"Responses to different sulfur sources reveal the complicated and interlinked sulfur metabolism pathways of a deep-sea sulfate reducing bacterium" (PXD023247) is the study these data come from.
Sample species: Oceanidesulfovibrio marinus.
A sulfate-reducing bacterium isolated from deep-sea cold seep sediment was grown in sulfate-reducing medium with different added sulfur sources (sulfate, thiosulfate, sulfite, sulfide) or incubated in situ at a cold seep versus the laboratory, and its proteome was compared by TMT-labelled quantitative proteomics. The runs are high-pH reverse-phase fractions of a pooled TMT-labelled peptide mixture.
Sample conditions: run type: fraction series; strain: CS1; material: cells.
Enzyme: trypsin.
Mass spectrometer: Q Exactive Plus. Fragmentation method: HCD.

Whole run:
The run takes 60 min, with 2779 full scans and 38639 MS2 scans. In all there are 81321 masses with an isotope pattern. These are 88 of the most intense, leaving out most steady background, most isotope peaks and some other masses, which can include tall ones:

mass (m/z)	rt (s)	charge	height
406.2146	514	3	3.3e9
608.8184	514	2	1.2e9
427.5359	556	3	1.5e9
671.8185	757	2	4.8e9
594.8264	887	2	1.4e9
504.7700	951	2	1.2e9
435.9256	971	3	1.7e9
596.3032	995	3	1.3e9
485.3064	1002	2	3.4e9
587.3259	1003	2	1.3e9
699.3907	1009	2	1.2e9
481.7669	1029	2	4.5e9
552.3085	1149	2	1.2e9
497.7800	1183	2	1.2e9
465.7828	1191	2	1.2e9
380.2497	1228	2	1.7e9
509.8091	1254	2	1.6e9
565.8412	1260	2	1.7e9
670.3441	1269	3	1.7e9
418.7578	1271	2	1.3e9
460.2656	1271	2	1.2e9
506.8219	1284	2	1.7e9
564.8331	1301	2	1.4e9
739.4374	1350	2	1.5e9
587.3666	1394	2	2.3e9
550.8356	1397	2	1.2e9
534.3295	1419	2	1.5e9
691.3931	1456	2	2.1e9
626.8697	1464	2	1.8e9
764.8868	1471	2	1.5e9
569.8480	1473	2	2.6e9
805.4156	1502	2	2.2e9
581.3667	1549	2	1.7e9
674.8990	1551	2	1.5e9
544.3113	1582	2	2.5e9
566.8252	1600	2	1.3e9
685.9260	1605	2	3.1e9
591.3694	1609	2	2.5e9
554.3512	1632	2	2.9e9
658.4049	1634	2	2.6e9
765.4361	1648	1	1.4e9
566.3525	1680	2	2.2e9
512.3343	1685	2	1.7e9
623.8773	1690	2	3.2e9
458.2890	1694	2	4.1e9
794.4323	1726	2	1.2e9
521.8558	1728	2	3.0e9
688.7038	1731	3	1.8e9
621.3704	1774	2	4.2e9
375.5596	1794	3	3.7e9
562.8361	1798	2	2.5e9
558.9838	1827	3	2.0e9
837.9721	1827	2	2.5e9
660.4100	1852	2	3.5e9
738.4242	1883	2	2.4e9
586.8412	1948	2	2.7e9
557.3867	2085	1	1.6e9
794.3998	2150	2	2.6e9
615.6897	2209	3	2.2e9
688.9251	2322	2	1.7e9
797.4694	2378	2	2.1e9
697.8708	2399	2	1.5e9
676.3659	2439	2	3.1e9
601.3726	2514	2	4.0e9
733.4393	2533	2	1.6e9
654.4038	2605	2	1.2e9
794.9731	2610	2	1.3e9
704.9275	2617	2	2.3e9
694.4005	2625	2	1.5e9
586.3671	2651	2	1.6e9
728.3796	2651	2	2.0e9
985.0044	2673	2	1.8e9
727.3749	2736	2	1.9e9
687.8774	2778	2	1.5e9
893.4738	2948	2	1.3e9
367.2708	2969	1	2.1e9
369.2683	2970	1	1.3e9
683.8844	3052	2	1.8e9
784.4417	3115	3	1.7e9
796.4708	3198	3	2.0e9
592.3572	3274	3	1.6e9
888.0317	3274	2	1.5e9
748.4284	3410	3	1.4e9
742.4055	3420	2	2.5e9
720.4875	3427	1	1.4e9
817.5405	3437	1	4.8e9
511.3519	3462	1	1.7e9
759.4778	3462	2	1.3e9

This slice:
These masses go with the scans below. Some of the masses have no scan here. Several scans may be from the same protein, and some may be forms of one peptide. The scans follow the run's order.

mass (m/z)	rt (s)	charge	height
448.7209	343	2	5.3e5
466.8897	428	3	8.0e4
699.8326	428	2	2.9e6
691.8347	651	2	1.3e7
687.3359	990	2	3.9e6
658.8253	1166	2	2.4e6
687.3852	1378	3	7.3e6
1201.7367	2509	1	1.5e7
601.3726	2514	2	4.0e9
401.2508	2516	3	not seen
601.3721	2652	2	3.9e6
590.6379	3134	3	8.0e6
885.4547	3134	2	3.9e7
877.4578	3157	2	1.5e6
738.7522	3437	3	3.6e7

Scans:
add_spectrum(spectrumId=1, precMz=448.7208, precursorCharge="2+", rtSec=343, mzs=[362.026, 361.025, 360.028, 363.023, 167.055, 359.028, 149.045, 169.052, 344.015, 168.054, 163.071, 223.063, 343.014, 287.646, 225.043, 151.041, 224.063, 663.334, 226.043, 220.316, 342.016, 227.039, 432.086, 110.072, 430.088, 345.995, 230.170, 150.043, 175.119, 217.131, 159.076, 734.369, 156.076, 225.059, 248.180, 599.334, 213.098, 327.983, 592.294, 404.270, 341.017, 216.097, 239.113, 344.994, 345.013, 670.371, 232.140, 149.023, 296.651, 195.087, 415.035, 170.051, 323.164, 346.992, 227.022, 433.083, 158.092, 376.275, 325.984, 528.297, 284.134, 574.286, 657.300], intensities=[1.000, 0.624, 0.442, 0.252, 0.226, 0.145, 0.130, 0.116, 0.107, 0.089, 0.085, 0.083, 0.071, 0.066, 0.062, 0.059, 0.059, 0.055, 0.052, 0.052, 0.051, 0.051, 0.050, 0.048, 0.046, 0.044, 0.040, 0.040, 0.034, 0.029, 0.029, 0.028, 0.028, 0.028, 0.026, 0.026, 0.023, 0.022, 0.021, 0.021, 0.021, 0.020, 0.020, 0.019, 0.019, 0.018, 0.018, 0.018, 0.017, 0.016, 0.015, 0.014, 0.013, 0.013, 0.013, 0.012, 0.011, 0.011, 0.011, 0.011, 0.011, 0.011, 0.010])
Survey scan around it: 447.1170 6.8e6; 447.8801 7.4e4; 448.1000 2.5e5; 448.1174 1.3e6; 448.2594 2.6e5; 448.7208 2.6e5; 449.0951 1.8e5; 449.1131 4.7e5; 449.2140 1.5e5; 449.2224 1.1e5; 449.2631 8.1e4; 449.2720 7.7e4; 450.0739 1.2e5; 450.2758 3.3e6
Labelled peaks:
| m/z | ion |
|---|---|
| 163.071 | y2 |
| 592.294 | b3 |
| 663.334 | b4 |
| 734.369 | b5 |
| 216.097 | y3-H2O |
| 528.297 | b3-CH4SO |
| 574.286 | b3-H2O |
| 599.334 | b4-CH4SO |
| 670.371 | b5-CH4SO |
| 230.170 | whole tag |
Likeliest peptide: [TMT6plex]-M[Oxidation]QSAASG
ID confidence: 40%

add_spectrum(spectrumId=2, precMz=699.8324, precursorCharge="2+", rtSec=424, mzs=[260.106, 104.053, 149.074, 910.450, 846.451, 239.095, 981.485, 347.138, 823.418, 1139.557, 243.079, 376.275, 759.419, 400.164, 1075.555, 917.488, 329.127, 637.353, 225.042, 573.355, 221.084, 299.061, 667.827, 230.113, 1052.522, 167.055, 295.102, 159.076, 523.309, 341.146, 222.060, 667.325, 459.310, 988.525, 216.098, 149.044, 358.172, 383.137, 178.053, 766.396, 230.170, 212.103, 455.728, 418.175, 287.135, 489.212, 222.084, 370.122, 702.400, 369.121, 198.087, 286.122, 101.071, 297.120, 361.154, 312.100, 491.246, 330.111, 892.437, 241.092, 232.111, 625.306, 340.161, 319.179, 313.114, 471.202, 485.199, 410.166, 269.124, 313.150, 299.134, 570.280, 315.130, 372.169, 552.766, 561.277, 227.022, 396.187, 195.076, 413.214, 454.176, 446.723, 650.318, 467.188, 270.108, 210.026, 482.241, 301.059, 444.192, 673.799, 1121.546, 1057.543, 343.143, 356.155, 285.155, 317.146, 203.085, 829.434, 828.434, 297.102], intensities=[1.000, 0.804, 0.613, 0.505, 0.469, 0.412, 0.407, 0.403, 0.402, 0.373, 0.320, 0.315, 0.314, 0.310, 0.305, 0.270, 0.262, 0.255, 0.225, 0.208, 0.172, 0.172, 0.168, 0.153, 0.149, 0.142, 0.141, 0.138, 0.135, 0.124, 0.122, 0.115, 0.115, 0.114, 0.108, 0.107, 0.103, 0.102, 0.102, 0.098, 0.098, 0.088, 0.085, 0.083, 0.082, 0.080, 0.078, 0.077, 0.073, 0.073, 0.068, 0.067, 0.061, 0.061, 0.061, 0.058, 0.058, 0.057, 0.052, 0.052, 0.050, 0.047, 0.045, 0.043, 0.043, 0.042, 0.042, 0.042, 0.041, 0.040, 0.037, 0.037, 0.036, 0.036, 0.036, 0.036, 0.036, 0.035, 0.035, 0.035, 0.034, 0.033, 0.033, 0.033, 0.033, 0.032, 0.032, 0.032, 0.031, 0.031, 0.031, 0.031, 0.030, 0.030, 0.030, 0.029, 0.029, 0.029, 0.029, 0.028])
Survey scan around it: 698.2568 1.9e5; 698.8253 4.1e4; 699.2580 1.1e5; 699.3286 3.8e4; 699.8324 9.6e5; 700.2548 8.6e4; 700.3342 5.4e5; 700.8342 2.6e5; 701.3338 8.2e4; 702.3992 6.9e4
Labelled peaks:
| m/z | ion |
|---|---|
| 376.275 | y1 |
| 523.309 | y2 |
| 637.353 | y3 |
| 766.396 | y4 |
| 823.418 | y5 |
| 910.450 | y6 |
| 455.728 | y6^2 |
| 981.485 | y7 |
| 491.246 | y7^2 |
| 1052.522 | y8 |
| 1139.557 | y9 |
| 570.280 | y9^2 |
| 260.106 | b2 |
| 347.138 | b3 |
| 418.175 | b4 |
| 489.212 | b5 |
| 459.310 | y2-CH4SO |
| 573.355 | y3-CH4SO |
| 702.400 | y4-CH4SO |
| 759.419 | y5-CH4SO |
| 846.451 | y6-CH4SO |
| 892.437 | y6-H2O |
| 446.723 | y6-H2O^2 |
| 917.488 | y7-CH4SO |
| 482.241 | y7-H2O^2 |
| 988.525 | y8-CH4SO |
| 1075.555 | y9-CH4SO |
| 1121.546 | y9-H2O |
| 561.277 | y9-H2O^2 |
| 625.306 | y10-H2O^2 |
| 243.079 | b2-NH3 |
| 329.127 | b3-H2O |
| 330.111 | b3-NH3 |
| 400.164 | b4-H2O |
| 471.202 | b5-H2O |
| 232.111 | a2 |
| 667.827 | p-CH4SO^2 |
| 159.076 | internal-SA |
| 198.087 | internal-QS-H2O |
| 212.103 | internal-SAA-H2O |
| 216.098 | internal-QS |
| 230.113 | internal-SAA |
| 269.124 | internal-QSA-H2O |
| 287.135 | internal-QSA |
| 317.146 | internal-SAAS |
| 358.172 | internal-QSAA |
| 101.071 | Q immonium |
| 104.053 | M immonium |
| 230.170 | whole tag |
Likeliest peptide: MQSAASGENM[Oxidation]K[TMT6plex]
ID confidence: 99%

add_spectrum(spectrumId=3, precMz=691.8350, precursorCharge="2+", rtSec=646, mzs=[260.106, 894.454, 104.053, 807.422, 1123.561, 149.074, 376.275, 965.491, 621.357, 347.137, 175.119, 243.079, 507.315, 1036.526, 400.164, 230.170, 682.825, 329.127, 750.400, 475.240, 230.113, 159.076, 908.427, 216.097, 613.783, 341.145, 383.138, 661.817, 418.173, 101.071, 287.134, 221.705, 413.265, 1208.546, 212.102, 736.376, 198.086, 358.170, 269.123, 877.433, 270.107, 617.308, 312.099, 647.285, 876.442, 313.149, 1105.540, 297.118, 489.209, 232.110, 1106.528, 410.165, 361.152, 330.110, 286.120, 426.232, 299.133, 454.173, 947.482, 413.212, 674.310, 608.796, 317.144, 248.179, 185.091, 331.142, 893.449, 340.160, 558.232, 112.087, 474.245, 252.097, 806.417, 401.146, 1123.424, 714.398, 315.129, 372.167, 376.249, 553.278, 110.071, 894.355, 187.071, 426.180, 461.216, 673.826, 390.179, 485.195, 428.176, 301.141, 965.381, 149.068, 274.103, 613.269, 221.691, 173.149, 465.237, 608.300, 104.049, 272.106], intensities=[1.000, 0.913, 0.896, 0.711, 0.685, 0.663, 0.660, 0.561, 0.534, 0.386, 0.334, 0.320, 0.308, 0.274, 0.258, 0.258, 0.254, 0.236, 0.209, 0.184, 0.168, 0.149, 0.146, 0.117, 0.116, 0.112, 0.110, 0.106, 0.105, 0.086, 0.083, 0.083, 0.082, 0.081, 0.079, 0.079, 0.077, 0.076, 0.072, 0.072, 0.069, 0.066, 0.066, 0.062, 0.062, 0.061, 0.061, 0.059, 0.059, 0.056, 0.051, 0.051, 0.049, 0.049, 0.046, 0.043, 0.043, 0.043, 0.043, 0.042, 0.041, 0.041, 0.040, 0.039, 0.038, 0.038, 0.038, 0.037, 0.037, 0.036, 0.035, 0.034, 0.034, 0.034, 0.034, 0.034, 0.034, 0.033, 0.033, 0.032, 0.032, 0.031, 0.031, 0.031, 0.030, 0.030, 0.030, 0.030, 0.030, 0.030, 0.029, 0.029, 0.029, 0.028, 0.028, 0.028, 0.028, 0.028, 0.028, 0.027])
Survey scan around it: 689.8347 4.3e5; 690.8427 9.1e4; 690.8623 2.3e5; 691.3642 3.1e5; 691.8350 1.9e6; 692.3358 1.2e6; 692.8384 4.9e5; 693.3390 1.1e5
Relative to scan 2, the neutral mass is about 15.99 Da lighter. Shared peaks include scan 2's b2, b3, b4, b5 and y1. Shifted by that mass: scan 2's y2 to 507.315, y3 to 621.357, y4 to 750.400, y5 to 807.422, y6 to 894.454.
Labelled peaks:
| m/z | ion |
|---|---|
| 376.275 | y1 |
| 507.315 | y2 |
| 621.357 | y3 |
| 750.400 | y4 |
| 807.422 | y5 |
| 894.454 | y6 |
| 965.491 | y7 |
| 1036.526 | y8 |
| 1123.561 | y9 |
| 260.106 | b2 |
| 347.137 | b3 |
| 418.173 | b4 |
| 489.209 | b5 |
| 876.442 | y6-H2O |
| 877.433 | y6-NH3 |
| 947.482 | y7-H2O |
| 474.245 | y7-H2O^2 |
| 1105.540 | y9-H2O |
| 1106.528 | y9-NH3 |
| 553.278 | y9-H2O^2 |
| 617.308 | y10-H2O^2 |
| 243.079 | b2-NH3 |
| 329.127 | b3-H2O |
| 330.110 | b3-NH3 |
| 400.164 | b4-H2O |
| 401.146 | b4-NH3 |
| 558.232 | b6-H2O |
| 232.110 | a2 |
| 390.179 | a4 |
| 461.216 | a5 |
| 682.825 | p-H2O^2 |
| 159.076 | internal-SA |
| 187.071 | internal-GE |
| 198.086 | internal-QS-H2O |
| 212.102 | internal-SAA-H2O |
| 216.097 | internal-QS |
| 230.113 | internal-SAA |
| 269.123 | internal-QSA-H2O |
| 274.103 | internal-SGE |
| 287.134 | internal-QSA |
| 317.144 | internal-SAAS |
| 358.170 | internal-QSAA |
| 101.071 | Q immonium |
| 104.053 | M immonium |
| 230.170 | whole tag |
Likeliest peptide: MQSAASGENMK[TMT6plex]
ID confidence: 99%

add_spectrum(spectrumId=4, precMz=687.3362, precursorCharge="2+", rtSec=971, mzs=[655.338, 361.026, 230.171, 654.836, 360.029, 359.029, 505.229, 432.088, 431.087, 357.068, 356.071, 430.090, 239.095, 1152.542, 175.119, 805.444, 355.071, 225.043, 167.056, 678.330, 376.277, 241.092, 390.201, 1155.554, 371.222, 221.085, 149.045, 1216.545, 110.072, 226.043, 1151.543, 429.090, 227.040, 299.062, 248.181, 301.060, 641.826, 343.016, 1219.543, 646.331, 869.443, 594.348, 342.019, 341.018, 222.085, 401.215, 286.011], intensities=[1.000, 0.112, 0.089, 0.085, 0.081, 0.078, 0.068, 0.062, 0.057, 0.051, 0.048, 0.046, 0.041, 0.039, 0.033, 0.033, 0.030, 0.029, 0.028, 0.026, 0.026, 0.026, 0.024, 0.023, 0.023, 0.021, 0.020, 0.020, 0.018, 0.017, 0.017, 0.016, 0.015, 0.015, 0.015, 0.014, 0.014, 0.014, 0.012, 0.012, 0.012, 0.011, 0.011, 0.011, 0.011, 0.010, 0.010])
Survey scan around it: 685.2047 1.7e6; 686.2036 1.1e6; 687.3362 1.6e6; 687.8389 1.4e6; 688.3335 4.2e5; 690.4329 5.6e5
Labelled peaks:
| m/z | ion |
|---|---|
| 376.277 | y1 |
| 594.348 | y3 |
| 869.443 | y6 |
| 390.201 | b1 |
| 505.229 | b2 |
| 805.444 | y6-CH4SO |
| 655.338 | p-CH4SO^2 |
| 678.330 | p-H2O^2 |
| 230.171 | whole tag |
Likeliest peptide: [TMT6plex]-C[Carbamidomethyl]DGM[Oxidation]ASMK[TMT6plex]
ID confidence: 85%

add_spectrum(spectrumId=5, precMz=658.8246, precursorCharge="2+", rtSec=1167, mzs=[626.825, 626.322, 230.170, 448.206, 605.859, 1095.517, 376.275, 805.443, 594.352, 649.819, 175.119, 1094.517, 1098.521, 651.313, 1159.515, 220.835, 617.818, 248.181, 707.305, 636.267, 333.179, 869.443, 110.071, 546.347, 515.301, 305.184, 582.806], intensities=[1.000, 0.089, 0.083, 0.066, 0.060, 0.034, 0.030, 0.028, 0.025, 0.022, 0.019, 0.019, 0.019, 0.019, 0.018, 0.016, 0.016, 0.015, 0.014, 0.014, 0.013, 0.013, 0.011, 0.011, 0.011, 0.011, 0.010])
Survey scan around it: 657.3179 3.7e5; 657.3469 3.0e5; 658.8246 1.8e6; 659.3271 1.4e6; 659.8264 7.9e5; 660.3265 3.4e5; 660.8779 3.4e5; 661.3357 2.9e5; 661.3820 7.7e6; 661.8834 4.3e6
Compared with scan 4, this peptide measures about 57.02 Da lighter. The peaks in common include scan 4's y1 and y6. Shifted by that mass: scan 4's b1 to 333.179, b2 to 448.206.
Labelled peaks:
| m/z | ion |
|---|---|
| 376.275 | y1 |
| 869.443 | y6 |
| 333.179 | b1 |
| 448.206 | b2 |
| 636.267 | b4 |
| 707.305 | b5 |
| 546.347 | y3-CH4SO |
| 805.443 | y6-CH4SO |
| 305.184 | a1 |
| 626.825 | p-CH4SO^2 |
| 649.819 | p-H2O^2 |
| 230.170 | whole tag |
Likeliest peptide: [TMT6plex]-CDGMASM[Oxidation]K[TMT6plex]
ID confidence: 85%

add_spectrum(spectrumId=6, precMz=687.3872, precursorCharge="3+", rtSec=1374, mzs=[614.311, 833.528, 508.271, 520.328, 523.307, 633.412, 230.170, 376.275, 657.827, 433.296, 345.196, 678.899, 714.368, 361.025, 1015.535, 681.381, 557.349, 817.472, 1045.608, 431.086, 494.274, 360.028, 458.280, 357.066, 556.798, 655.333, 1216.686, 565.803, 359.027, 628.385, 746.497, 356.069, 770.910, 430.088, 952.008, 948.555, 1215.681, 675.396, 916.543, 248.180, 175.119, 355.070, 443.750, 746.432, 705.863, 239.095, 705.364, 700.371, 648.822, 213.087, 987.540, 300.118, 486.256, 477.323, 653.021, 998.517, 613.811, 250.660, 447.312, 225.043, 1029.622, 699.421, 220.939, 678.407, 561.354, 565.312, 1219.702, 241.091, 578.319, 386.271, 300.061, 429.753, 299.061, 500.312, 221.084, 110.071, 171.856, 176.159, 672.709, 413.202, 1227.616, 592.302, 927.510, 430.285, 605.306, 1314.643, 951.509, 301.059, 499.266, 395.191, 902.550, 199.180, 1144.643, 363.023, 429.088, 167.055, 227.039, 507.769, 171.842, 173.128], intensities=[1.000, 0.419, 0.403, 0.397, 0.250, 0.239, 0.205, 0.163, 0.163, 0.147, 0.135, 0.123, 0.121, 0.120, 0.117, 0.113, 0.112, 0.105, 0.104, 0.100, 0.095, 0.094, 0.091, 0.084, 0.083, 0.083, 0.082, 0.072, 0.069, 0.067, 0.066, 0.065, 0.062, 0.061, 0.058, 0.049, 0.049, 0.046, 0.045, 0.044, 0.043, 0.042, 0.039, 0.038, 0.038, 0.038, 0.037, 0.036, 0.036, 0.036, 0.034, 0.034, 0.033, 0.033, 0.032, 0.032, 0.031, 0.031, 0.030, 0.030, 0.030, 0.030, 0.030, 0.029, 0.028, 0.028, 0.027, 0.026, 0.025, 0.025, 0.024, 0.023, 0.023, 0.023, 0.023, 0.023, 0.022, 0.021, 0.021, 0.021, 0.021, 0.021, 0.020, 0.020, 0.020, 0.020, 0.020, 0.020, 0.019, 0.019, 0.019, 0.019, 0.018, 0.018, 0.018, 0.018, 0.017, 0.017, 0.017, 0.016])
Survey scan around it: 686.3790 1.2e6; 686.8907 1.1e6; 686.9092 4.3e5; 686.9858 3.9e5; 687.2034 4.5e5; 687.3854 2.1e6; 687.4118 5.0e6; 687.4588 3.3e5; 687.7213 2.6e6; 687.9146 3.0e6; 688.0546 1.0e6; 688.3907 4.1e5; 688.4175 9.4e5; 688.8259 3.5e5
Labelled peaks:
| m/z | ion |
|---|---|
| 376.275 | y1 |
| 433.296 | y2 |
| 520.328 | y3 |
| 633.412 | y4 |
| 746.497 | y5 |
| 833.528 | y6 |
| 948.555 | y7 |
| 1045.608 | y8 |
| 523.307 | y8^2 |
| 386.271 | b1 |
| 500.312 | b2 |
| 250.660 | b2^2 |
| 443.750 | b6^2 |
| 1015.535 | b7 |
| 508.271 | b7^2 |
| 556.798 | b8^2 |
| 1227.616 | b9 |
| 614.311 | b9^2 |
| 1314.643 | b10 |
| 657.827 | b10^2 |
| 714.368 | b11^2 |
| 770.910 | b12^2 |
| 998.517 | b7-NH3 |
| 499.266 | b7-H2O^2 |
| 605.306 | b9-H2O^2 |
| 648.822 | b10-H2O^2 |
| 705.364 | b11-H2O^2 |
| 987.540 | a7 |
| 681.381 | p-H2O^3 |
| 213.087 | internal-PN[Deamidated] |
| 300.118 | internal-PN[Deamidated]S |
| 413.202 | internal-PN[Deamidated]SI |
| 230.170 | whole tag |
| 705.863 | b11-H2O^2 iso1 |
Likeliest peptide: [TMT6plex]-RNPTSTEPN[Deamidated]SIISGK[TMT6plex]
ID confidence: 99%

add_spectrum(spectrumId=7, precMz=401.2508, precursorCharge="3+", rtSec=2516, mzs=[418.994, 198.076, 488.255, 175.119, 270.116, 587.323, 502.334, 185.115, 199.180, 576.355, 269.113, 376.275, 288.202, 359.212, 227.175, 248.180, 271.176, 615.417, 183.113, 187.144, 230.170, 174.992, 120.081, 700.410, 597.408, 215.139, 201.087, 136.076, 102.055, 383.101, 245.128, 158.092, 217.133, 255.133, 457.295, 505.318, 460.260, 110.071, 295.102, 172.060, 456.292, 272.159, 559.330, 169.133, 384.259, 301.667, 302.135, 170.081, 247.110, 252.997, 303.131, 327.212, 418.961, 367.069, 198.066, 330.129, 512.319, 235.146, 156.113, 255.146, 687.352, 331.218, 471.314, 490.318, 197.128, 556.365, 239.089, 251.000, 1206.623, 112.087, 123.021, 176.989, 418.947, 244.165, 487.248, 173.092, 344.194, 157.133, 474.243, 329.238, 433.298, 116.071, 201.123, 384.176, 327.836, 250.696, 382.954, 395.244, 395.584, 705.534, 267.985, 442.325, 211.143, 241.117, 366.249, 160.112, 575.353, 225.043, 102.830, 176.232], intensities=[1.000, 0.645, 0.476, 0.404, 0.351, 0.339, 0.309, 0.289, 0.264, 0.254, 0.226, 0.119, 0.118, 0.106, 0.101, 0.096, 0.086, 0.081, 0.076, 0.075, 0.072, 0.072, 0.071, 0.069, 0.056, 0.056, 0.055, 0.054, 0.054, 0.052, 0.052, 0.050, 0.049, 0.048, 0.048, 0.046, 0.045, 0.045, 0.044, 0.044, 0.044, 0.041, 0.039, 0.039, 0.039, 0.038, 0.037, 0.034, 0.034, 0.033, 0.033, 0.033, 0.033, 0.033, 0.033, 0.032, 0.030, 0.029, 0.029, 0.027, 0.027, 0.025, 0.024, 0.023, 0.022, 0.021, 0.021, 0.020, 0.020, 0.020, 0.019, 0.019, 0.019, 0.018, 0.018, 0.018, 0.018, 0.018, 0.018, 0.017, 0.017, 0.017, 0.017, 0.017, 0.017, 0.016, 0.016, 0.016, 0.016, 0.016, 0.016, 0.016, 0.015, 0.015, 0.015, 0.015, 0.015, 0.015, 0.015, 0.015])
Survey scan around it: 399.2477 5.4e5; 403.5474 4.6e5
Labelled peaks:
| m/z | ion |
|---|---|
| 175.119 | y1 |
| 288.202 | y2 |
| 502.334 | y4 |
| 615.417 | y5 |
| 359.212 | b1 |
| 488.255 | b2 |
| 587.323 | b3 |
| 700.410 | b4 |
| 158.092 | y1-NH3 |
| 271.176 | y2-NH3 |
| 384.259 | y3-NH3 |
| 597.408 | y5-H2O |
| 331.218 | a1 |
| 460.260 | a2 |
| 559.330 | a3 |
| 395.244 | p-H2O^3 |
| 102.055 | E immonium |
| 112.087 | R-NH3 immonium |
| 230.170 | whole tag |
Likeliest peptide: [TMT6plex]-EEVLTILR
ID confidence: 98%

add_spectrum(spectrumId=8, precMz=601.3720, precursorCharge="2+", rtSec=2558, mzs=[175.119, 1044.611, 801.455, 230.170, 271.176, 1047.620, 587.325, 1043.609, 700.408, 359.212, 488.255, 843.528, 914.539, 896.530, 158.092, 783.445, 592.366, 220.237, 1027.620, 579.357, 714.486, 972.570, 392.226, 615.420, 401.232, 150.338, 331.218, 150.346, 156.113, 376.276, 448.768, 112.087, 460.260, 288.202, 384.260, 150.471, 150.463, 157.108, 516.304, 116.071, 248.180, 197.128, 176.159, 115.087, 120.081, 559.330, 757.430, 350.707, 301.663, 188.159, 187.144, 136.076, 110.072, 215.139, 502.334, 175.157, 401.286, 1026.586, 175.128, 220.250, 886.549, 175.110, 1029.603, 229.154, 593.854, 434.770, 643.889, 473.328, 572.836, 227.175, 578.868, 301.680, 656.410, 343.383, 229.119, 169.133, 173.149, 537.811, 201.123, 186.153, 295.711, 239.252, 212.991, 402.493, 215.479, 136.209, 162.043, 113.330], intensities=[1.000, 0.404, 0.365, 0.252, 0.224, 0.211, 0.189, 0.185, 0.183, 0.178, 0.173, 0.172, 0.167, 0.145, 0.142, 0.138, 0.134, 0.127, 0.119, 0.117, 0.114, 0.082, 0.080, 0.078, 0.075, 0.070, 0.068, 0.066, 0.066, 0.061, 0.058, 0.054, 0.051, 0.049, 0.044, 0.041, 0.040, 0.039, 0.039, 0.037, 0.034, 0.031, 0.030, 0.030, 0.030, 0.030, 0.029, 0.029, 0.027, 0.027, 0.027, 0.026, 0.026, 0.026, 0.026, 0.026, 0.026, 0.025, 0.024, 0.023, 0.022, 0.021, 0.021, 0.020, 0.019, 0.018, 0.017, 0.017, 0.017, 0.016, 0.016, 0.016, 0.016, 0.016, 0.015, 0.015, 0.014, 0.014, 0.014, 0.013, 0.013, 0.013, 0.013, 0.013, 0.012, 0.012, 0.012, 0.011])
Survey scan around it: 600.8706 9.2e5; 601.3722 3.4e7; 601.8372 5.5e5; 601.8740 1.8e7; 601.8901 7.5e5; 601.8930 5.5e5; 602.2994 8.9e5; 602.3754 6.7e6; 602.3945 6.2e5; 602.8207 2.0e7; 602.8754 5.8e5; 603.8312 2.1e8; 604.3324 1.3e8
The same neutral mass as scan 7, at another charge. The peaks in common include scan 7's b1, b2, b3, b4, y1, y2, y4 and y5.
Labelled peaks:
| m/z | ion |
|---|---|
| 175.119 | y1 |
| 288.202 | y2 |
| 401.286 | y3 |
| 502.334 | y4 |
| 615.420 | y5 |
| 714.486 | y6 |
| 843.528 | y7 |
| 359.212 | b1 |
| 488.255 | b2 |
| 587.325 | b3 |
| 700.408 | b4 |
| 801.455 | b5 |
| 914.539 | b6 |
| 1027.620 | b7 |
| 157.108 | y1-H2O |
| 158.092 | y1-NH3 |
| 271.176 | y2-NH3 |
| 384.260 | y3-NH3 |
| 783.445 | b5-H2O |
| 896.530 | b6-H2O |
| 331.218 | a1 |
| 460.260 | a2 |
| 559.330 | a3 |
| 886.549 | a6 |
| 592.366 | p-H2O^2 |
| 187.144 | internal-LT-CO |
| 197.128 | internal-LT-H2O |
| 201.123 | internal-EV-CO |
| 215.139 | internal-LT |
| 227.175 | internal-IL |
| 229.119 | internal-EV |
| 112.087 | R-NH3 immonium |
| 230.170 | whole tag |
Likeliest peptide: [TMT6plex]-EEVLTILR
ID confidence: 99%

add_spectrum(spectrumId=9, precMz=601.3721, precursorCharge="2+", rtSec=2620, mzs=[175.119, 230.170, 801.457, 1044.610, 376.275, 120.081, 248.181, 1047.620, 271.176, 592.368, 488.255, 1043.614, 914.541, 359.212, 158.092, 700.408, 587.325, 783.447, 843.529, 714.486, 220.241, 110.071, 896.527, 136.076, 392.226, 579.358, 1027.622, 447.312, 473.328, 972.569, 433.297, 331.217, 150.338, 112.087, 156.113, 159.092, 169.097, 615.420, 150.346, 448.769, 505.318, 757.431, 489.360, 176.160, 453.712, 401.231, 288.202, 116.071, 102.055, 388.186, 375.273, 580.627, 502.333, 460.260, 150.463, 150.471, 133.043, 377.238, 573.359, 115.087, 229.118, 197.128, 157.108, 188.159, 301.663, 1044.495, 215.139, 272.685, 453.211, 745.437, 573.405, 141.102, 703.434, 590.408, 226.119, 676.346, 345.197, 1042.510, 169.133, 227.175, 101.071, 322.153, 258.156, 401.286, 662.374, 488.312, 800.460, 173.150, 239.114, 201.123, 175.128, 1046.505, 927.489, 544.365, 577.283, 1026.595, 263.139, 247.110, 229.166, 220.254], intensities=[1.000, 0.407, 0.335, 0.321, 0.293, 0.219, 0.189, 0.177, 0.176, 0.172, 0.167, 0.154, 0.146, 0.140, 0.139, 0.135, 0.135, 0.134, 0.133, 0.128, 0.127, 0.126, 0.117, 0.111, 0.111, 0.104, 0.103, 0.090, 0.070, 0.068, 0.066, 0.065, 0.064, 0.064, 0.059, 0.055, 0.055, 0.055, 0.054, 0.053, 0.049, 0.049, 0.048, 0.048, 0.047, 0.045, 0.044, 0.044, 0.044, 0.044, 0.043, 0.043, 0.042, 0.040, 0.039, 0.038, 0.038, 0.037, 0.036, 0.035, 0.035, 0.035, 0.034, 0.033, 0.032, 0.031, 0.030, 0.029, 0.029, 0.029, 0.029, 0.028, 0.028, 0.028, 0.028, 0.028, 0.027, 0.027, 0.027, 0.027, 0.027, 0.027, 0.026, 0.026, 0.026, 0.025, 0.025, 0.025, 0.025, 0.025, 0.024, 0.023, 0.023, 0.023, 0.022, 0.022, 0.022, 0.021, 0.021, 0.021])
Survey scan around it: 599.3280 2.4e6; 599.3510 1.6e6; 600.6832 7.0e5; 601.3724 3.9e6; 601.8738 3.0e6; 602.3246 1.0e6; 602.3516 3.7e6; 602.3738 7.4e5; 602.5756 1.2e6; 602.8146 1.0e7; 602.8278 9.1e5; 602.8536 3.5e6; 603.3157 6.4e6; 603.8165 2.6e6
Same precursor as scan 8. The peaks in common include scan 8's b7, y1, y2, y3, y4, y5, y6 and y7.
Labelled peaks:
| m/z | ion |
|---|---|
| 175.119 | y1 |
| 288.202 | y2 |
| 401.286 | y3 |
| 502.333 | y4 |
| 615.420 | y5 |
| 714.486 | y6 |
| 843.529 | y7 |
| 359.212 | b1 |
| 488.255 | b2 |
| 587.325 | b3 |
| 700.408 | b4 |
| 801.457 | b5 |
| 914.541 | b6 |
| 1027.622 | b7 |
| 157.108 | y1-H2O |
| 158.092 | y1-NH3 |
| 271.176 | y2-NH3 |
| 783.447 | b5-H2O |
| 896.527 | b6-H2O |
| 331.217 | a1 |
| 460.260 | a2 |
| 592.368 | p-H2O^2 |
| 197.128 | internal-LT-H2O |
| 201.123 | internal-EV-CO |
| 215.139 | internal-LT |
| 227.175 | internal-IL |
| 229.118 | internal-EV |
| 102.055 | E immonium |
| 112.087 | R-NH3 immonium |
| 230.170 | whole tag |
Likeliest peptide: [TMT6plex]-EEVLTILR
ID confidence: 99%

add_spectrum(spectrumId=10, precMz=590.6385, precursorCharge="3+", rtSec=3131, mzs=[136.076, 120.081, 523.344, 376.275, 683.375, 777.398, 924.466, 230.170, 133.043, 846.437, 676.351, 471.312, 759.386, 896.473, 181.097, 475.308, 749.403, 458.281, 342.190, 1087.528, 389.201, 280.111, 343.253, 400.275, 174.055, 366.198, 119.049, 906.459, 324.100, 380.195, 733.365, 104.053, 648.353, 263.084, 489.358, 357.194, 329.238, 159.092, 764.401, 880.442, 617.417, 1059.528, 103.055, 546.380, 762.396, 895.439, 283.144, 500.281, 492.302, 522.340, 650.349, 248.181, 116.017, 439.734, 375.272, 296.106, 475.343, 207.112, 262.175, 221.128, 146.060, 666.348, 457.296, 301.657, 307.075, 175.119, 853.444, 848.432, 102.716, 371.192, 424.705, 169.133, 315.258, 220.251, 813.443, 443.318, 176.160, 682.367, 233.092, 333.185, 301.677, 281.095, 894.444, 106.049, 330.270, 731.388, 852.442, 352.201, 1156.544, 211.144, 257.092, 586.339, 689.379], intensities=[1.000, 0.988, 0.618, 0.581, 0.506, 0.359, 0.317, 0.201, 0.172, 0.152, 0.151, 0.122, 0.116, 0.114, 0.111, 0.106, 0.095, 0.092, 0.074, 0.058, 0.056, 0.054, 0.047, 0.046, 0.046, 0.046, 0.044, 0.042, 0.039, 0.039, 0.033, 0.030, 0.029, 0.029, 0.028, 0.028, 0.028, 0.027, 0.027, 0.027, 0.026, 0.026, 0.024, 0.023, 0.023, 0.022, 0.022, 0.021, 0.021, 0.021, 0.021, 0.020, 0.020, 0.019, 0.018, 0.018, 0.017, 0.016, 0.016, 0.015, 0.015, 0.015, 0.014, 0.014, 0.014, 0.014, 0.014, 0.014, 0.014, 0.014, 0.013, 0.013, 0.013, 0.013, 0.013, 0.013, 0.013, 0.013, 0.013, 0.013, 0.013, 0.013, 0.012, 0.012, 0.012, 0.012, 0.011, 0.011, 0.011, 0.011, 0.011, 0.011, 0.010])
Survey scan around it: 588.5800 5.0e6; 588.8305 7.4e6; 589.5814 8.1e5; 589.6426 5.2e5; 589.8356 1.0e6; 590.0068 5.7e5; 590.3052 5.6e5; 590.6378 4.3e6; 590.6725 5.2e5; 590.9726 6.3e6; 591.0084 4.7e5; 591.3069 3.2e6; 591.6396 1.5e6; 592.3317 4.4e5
Labelled peaks:
| m/z | ion |
|---|---|
| 376.275 | y1 |
| 523.344 | y2 |
| 262.175 | y2^2 |
| 683.375 | y3 |
| 342.190 | y3^2 |
| 846.437 | y4 |
| 343.253 | b1 |
| 458.281 | b2 |
| 676.351 | b3 |
| 777.398 | b4 |
| 924.466 | b5 |
| 1087.528 | b6 |
| 666.348 | y3-NH3 |
| 759.386 | b4-H2O |
| 906.459 | b5-H2O |
| 315.258 | a1 |
| 648.353 | a3 |
| 749.403 | a4 |
| 896.473 | a5 |
| 1059.528 | a6 |
| 296.106 | internal-YC[Carbamidomethyl]-CO |
| 324.100 | internal-YC[Carbamidomethyl] |
| 120.081 | F immonium |
| 133.043 | C(cam) immonium |
| 136.076 | Y immonium |
| 159.092 | W immonium |
| 230.170 | whole tag |
Likeliest peptide: [TMT6plex]-IDW[Dioxidation]TFYC[Carbamidomethyl]FK[TMT6plex]
ID confidence: 90%

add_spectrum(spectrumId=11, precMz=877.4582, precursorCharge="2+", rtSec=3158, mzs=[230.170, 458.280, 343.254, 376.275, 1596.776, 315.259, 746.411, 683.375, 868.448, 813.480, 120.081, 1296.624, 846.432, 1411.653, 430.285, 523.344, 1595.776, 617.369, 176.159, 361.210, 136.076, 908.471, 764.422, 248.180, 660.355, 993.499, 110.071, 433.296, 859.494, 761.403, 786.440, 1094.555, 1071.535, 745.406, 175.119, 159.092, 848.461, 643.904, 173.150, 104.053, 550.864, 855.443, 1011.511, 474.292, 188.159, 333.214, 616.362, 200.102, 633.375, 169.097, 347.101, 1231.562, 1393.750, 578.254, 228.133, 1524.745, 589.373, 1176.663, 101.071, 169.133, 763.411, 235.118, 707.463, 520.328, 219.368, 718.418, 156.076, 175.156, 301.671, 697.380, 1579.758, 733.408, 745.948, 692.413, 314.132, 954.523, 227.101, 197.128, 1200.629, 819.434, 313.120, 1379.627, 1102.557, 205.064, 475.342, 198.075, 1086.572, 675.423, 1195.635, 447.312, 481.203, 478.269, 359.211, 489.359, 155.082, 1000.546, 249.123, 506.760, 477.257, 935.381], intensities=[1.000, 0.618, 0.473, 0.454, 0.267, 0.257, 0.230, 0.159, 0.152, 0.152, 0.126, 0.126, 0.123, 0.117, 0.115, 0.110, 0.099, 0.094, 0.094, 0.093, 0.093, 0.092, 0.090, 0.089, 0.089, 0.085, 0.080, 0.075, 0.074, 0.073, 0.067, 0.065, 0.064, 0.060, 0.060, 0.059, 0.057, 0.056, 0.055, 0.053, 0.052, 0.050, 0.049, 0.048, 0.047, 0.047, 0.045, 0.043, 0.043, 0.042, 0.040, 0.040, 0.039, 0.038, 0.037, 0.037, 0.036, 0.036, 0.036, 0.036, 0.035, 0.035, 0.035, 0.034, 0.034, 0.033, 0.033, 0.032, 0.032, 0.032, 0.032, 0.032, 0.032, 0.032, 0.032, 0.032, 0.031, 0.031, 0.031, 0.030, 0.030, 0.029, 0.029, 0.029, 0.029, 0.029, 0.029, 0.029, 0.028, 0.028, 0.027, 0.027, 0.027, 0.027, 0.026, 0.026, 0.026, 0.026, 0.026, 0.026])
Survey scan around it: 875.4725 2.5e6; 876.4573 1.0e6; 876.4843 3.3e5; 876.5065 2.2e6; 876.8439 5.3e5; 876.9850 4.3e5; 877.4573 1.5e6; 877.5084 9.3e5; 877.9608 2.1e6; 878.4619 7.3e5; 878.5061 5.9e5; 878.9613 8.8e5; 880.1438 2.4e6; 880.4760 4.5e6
Relative to scan 10, the neutral mass is about 15.99 Da lighter. Recurring here: that scan's b1, b2, y1, y2, y3 and y4. Moved by the same mass: that scan's b3 to 660.355, b4 to 761.403, b5 to 908.471, b6 to 1071.535.
Labelled peaks:
| m/z | ion |
|---|---|
| 376.275 | y1 |
| 523.344 | y2 |
| 683.375 | y3 |
| 846.432 | y4 |
| 993.499 | y5 |
| 1094.555 | y6 |
| 1296.624 | y7 |
| 1411.653 | y8 |
| 343.254 | b1 |
| 458.280 | b2 |
| 660.355 | b3 |
| 761.403 | b4 |
| 908.471 | b5 |
| 1071.535 | b6 |
| 1231.562 | b7 |
| 315.259 | a1 |
| 430.285 | a2 |
| 733.408 | a4 |
| 868.448 | p-H2O^2 |
| 249.123 | internal-TF |
| 120.081 | F immonium |
| 136.076 | Y immonium |
| 159.092 | W immonium |
| 230.170 | whole tag |
Likeliest peptide: [TMT6plex]-IDW[Oxidation]TFYC[Carbamidomethyl]FK[TMT6plex]
ID confidence: 90%

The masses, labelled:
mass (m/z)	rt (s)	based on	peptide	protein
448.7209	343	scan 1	[TMT6plex]-M[Oxidation]QSAASG (only a guess)	sat, if the peptide is right
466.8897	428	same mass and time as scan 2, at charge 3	MQSAASGENM[Oxidation]K[TMT6plex]	sat
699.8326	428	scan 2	MQSAASGENM[Oxidation]K[TMT6plex]	sat
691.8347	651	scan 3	MQSAASGENMK[TMT6plex]	sat
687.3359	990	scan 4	[TMT6plex]-C[Carbamidomethyl]DGM[Oxidation]ASMK[TMT6plex]	sat
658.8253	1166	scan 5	[TMT6plex]-CDGMASM[Oxidation]K[TMT6plex]	sat
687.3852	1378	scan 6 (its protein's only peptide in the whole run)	[TMT6plex]-RNPTSTEPN[Deamidated]SIISGK[TMT6plex]	DNA ligase (A0A6P1ZC69) (rests on one peptide)
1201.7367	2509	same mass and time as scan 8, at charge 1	[TMT6plex]-EEVLTILR	sat
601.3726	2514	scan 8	[TMT6plex]-EEVLTILR	sat
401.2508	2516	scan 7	[TMT6plex]-EEVLTILR	sat
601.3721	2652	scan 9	[TMT6plex]-EEVLTILR	sat
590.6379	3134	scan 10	[TMT6plex]-IDW[Dioxidation]TFYC[Carbamidomethyl]FK[TMT6plex]	sat
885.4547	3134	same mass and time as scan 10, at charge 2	[TMT6plex]-IDW[Dioxidation]TFYC[Carbamidomethyl]FK[TMT6plex]	sat
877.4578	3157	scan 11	[TMT6plex]-IDW[Oxidation]TFYC[Carbamidomethyl]FK[TMT6plex]	sat
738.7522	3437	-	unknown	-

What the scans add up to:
- Scans 2, 3, 4, 5, 7, 8, 9, 10 and 11: 4 peptides of sulfate adenylyltransferase (sat, A0A6P1ZKR7). These scans cover residues 347-363, 397-404 and 418-428 of its 428 residues. Scan 1 may belong here too.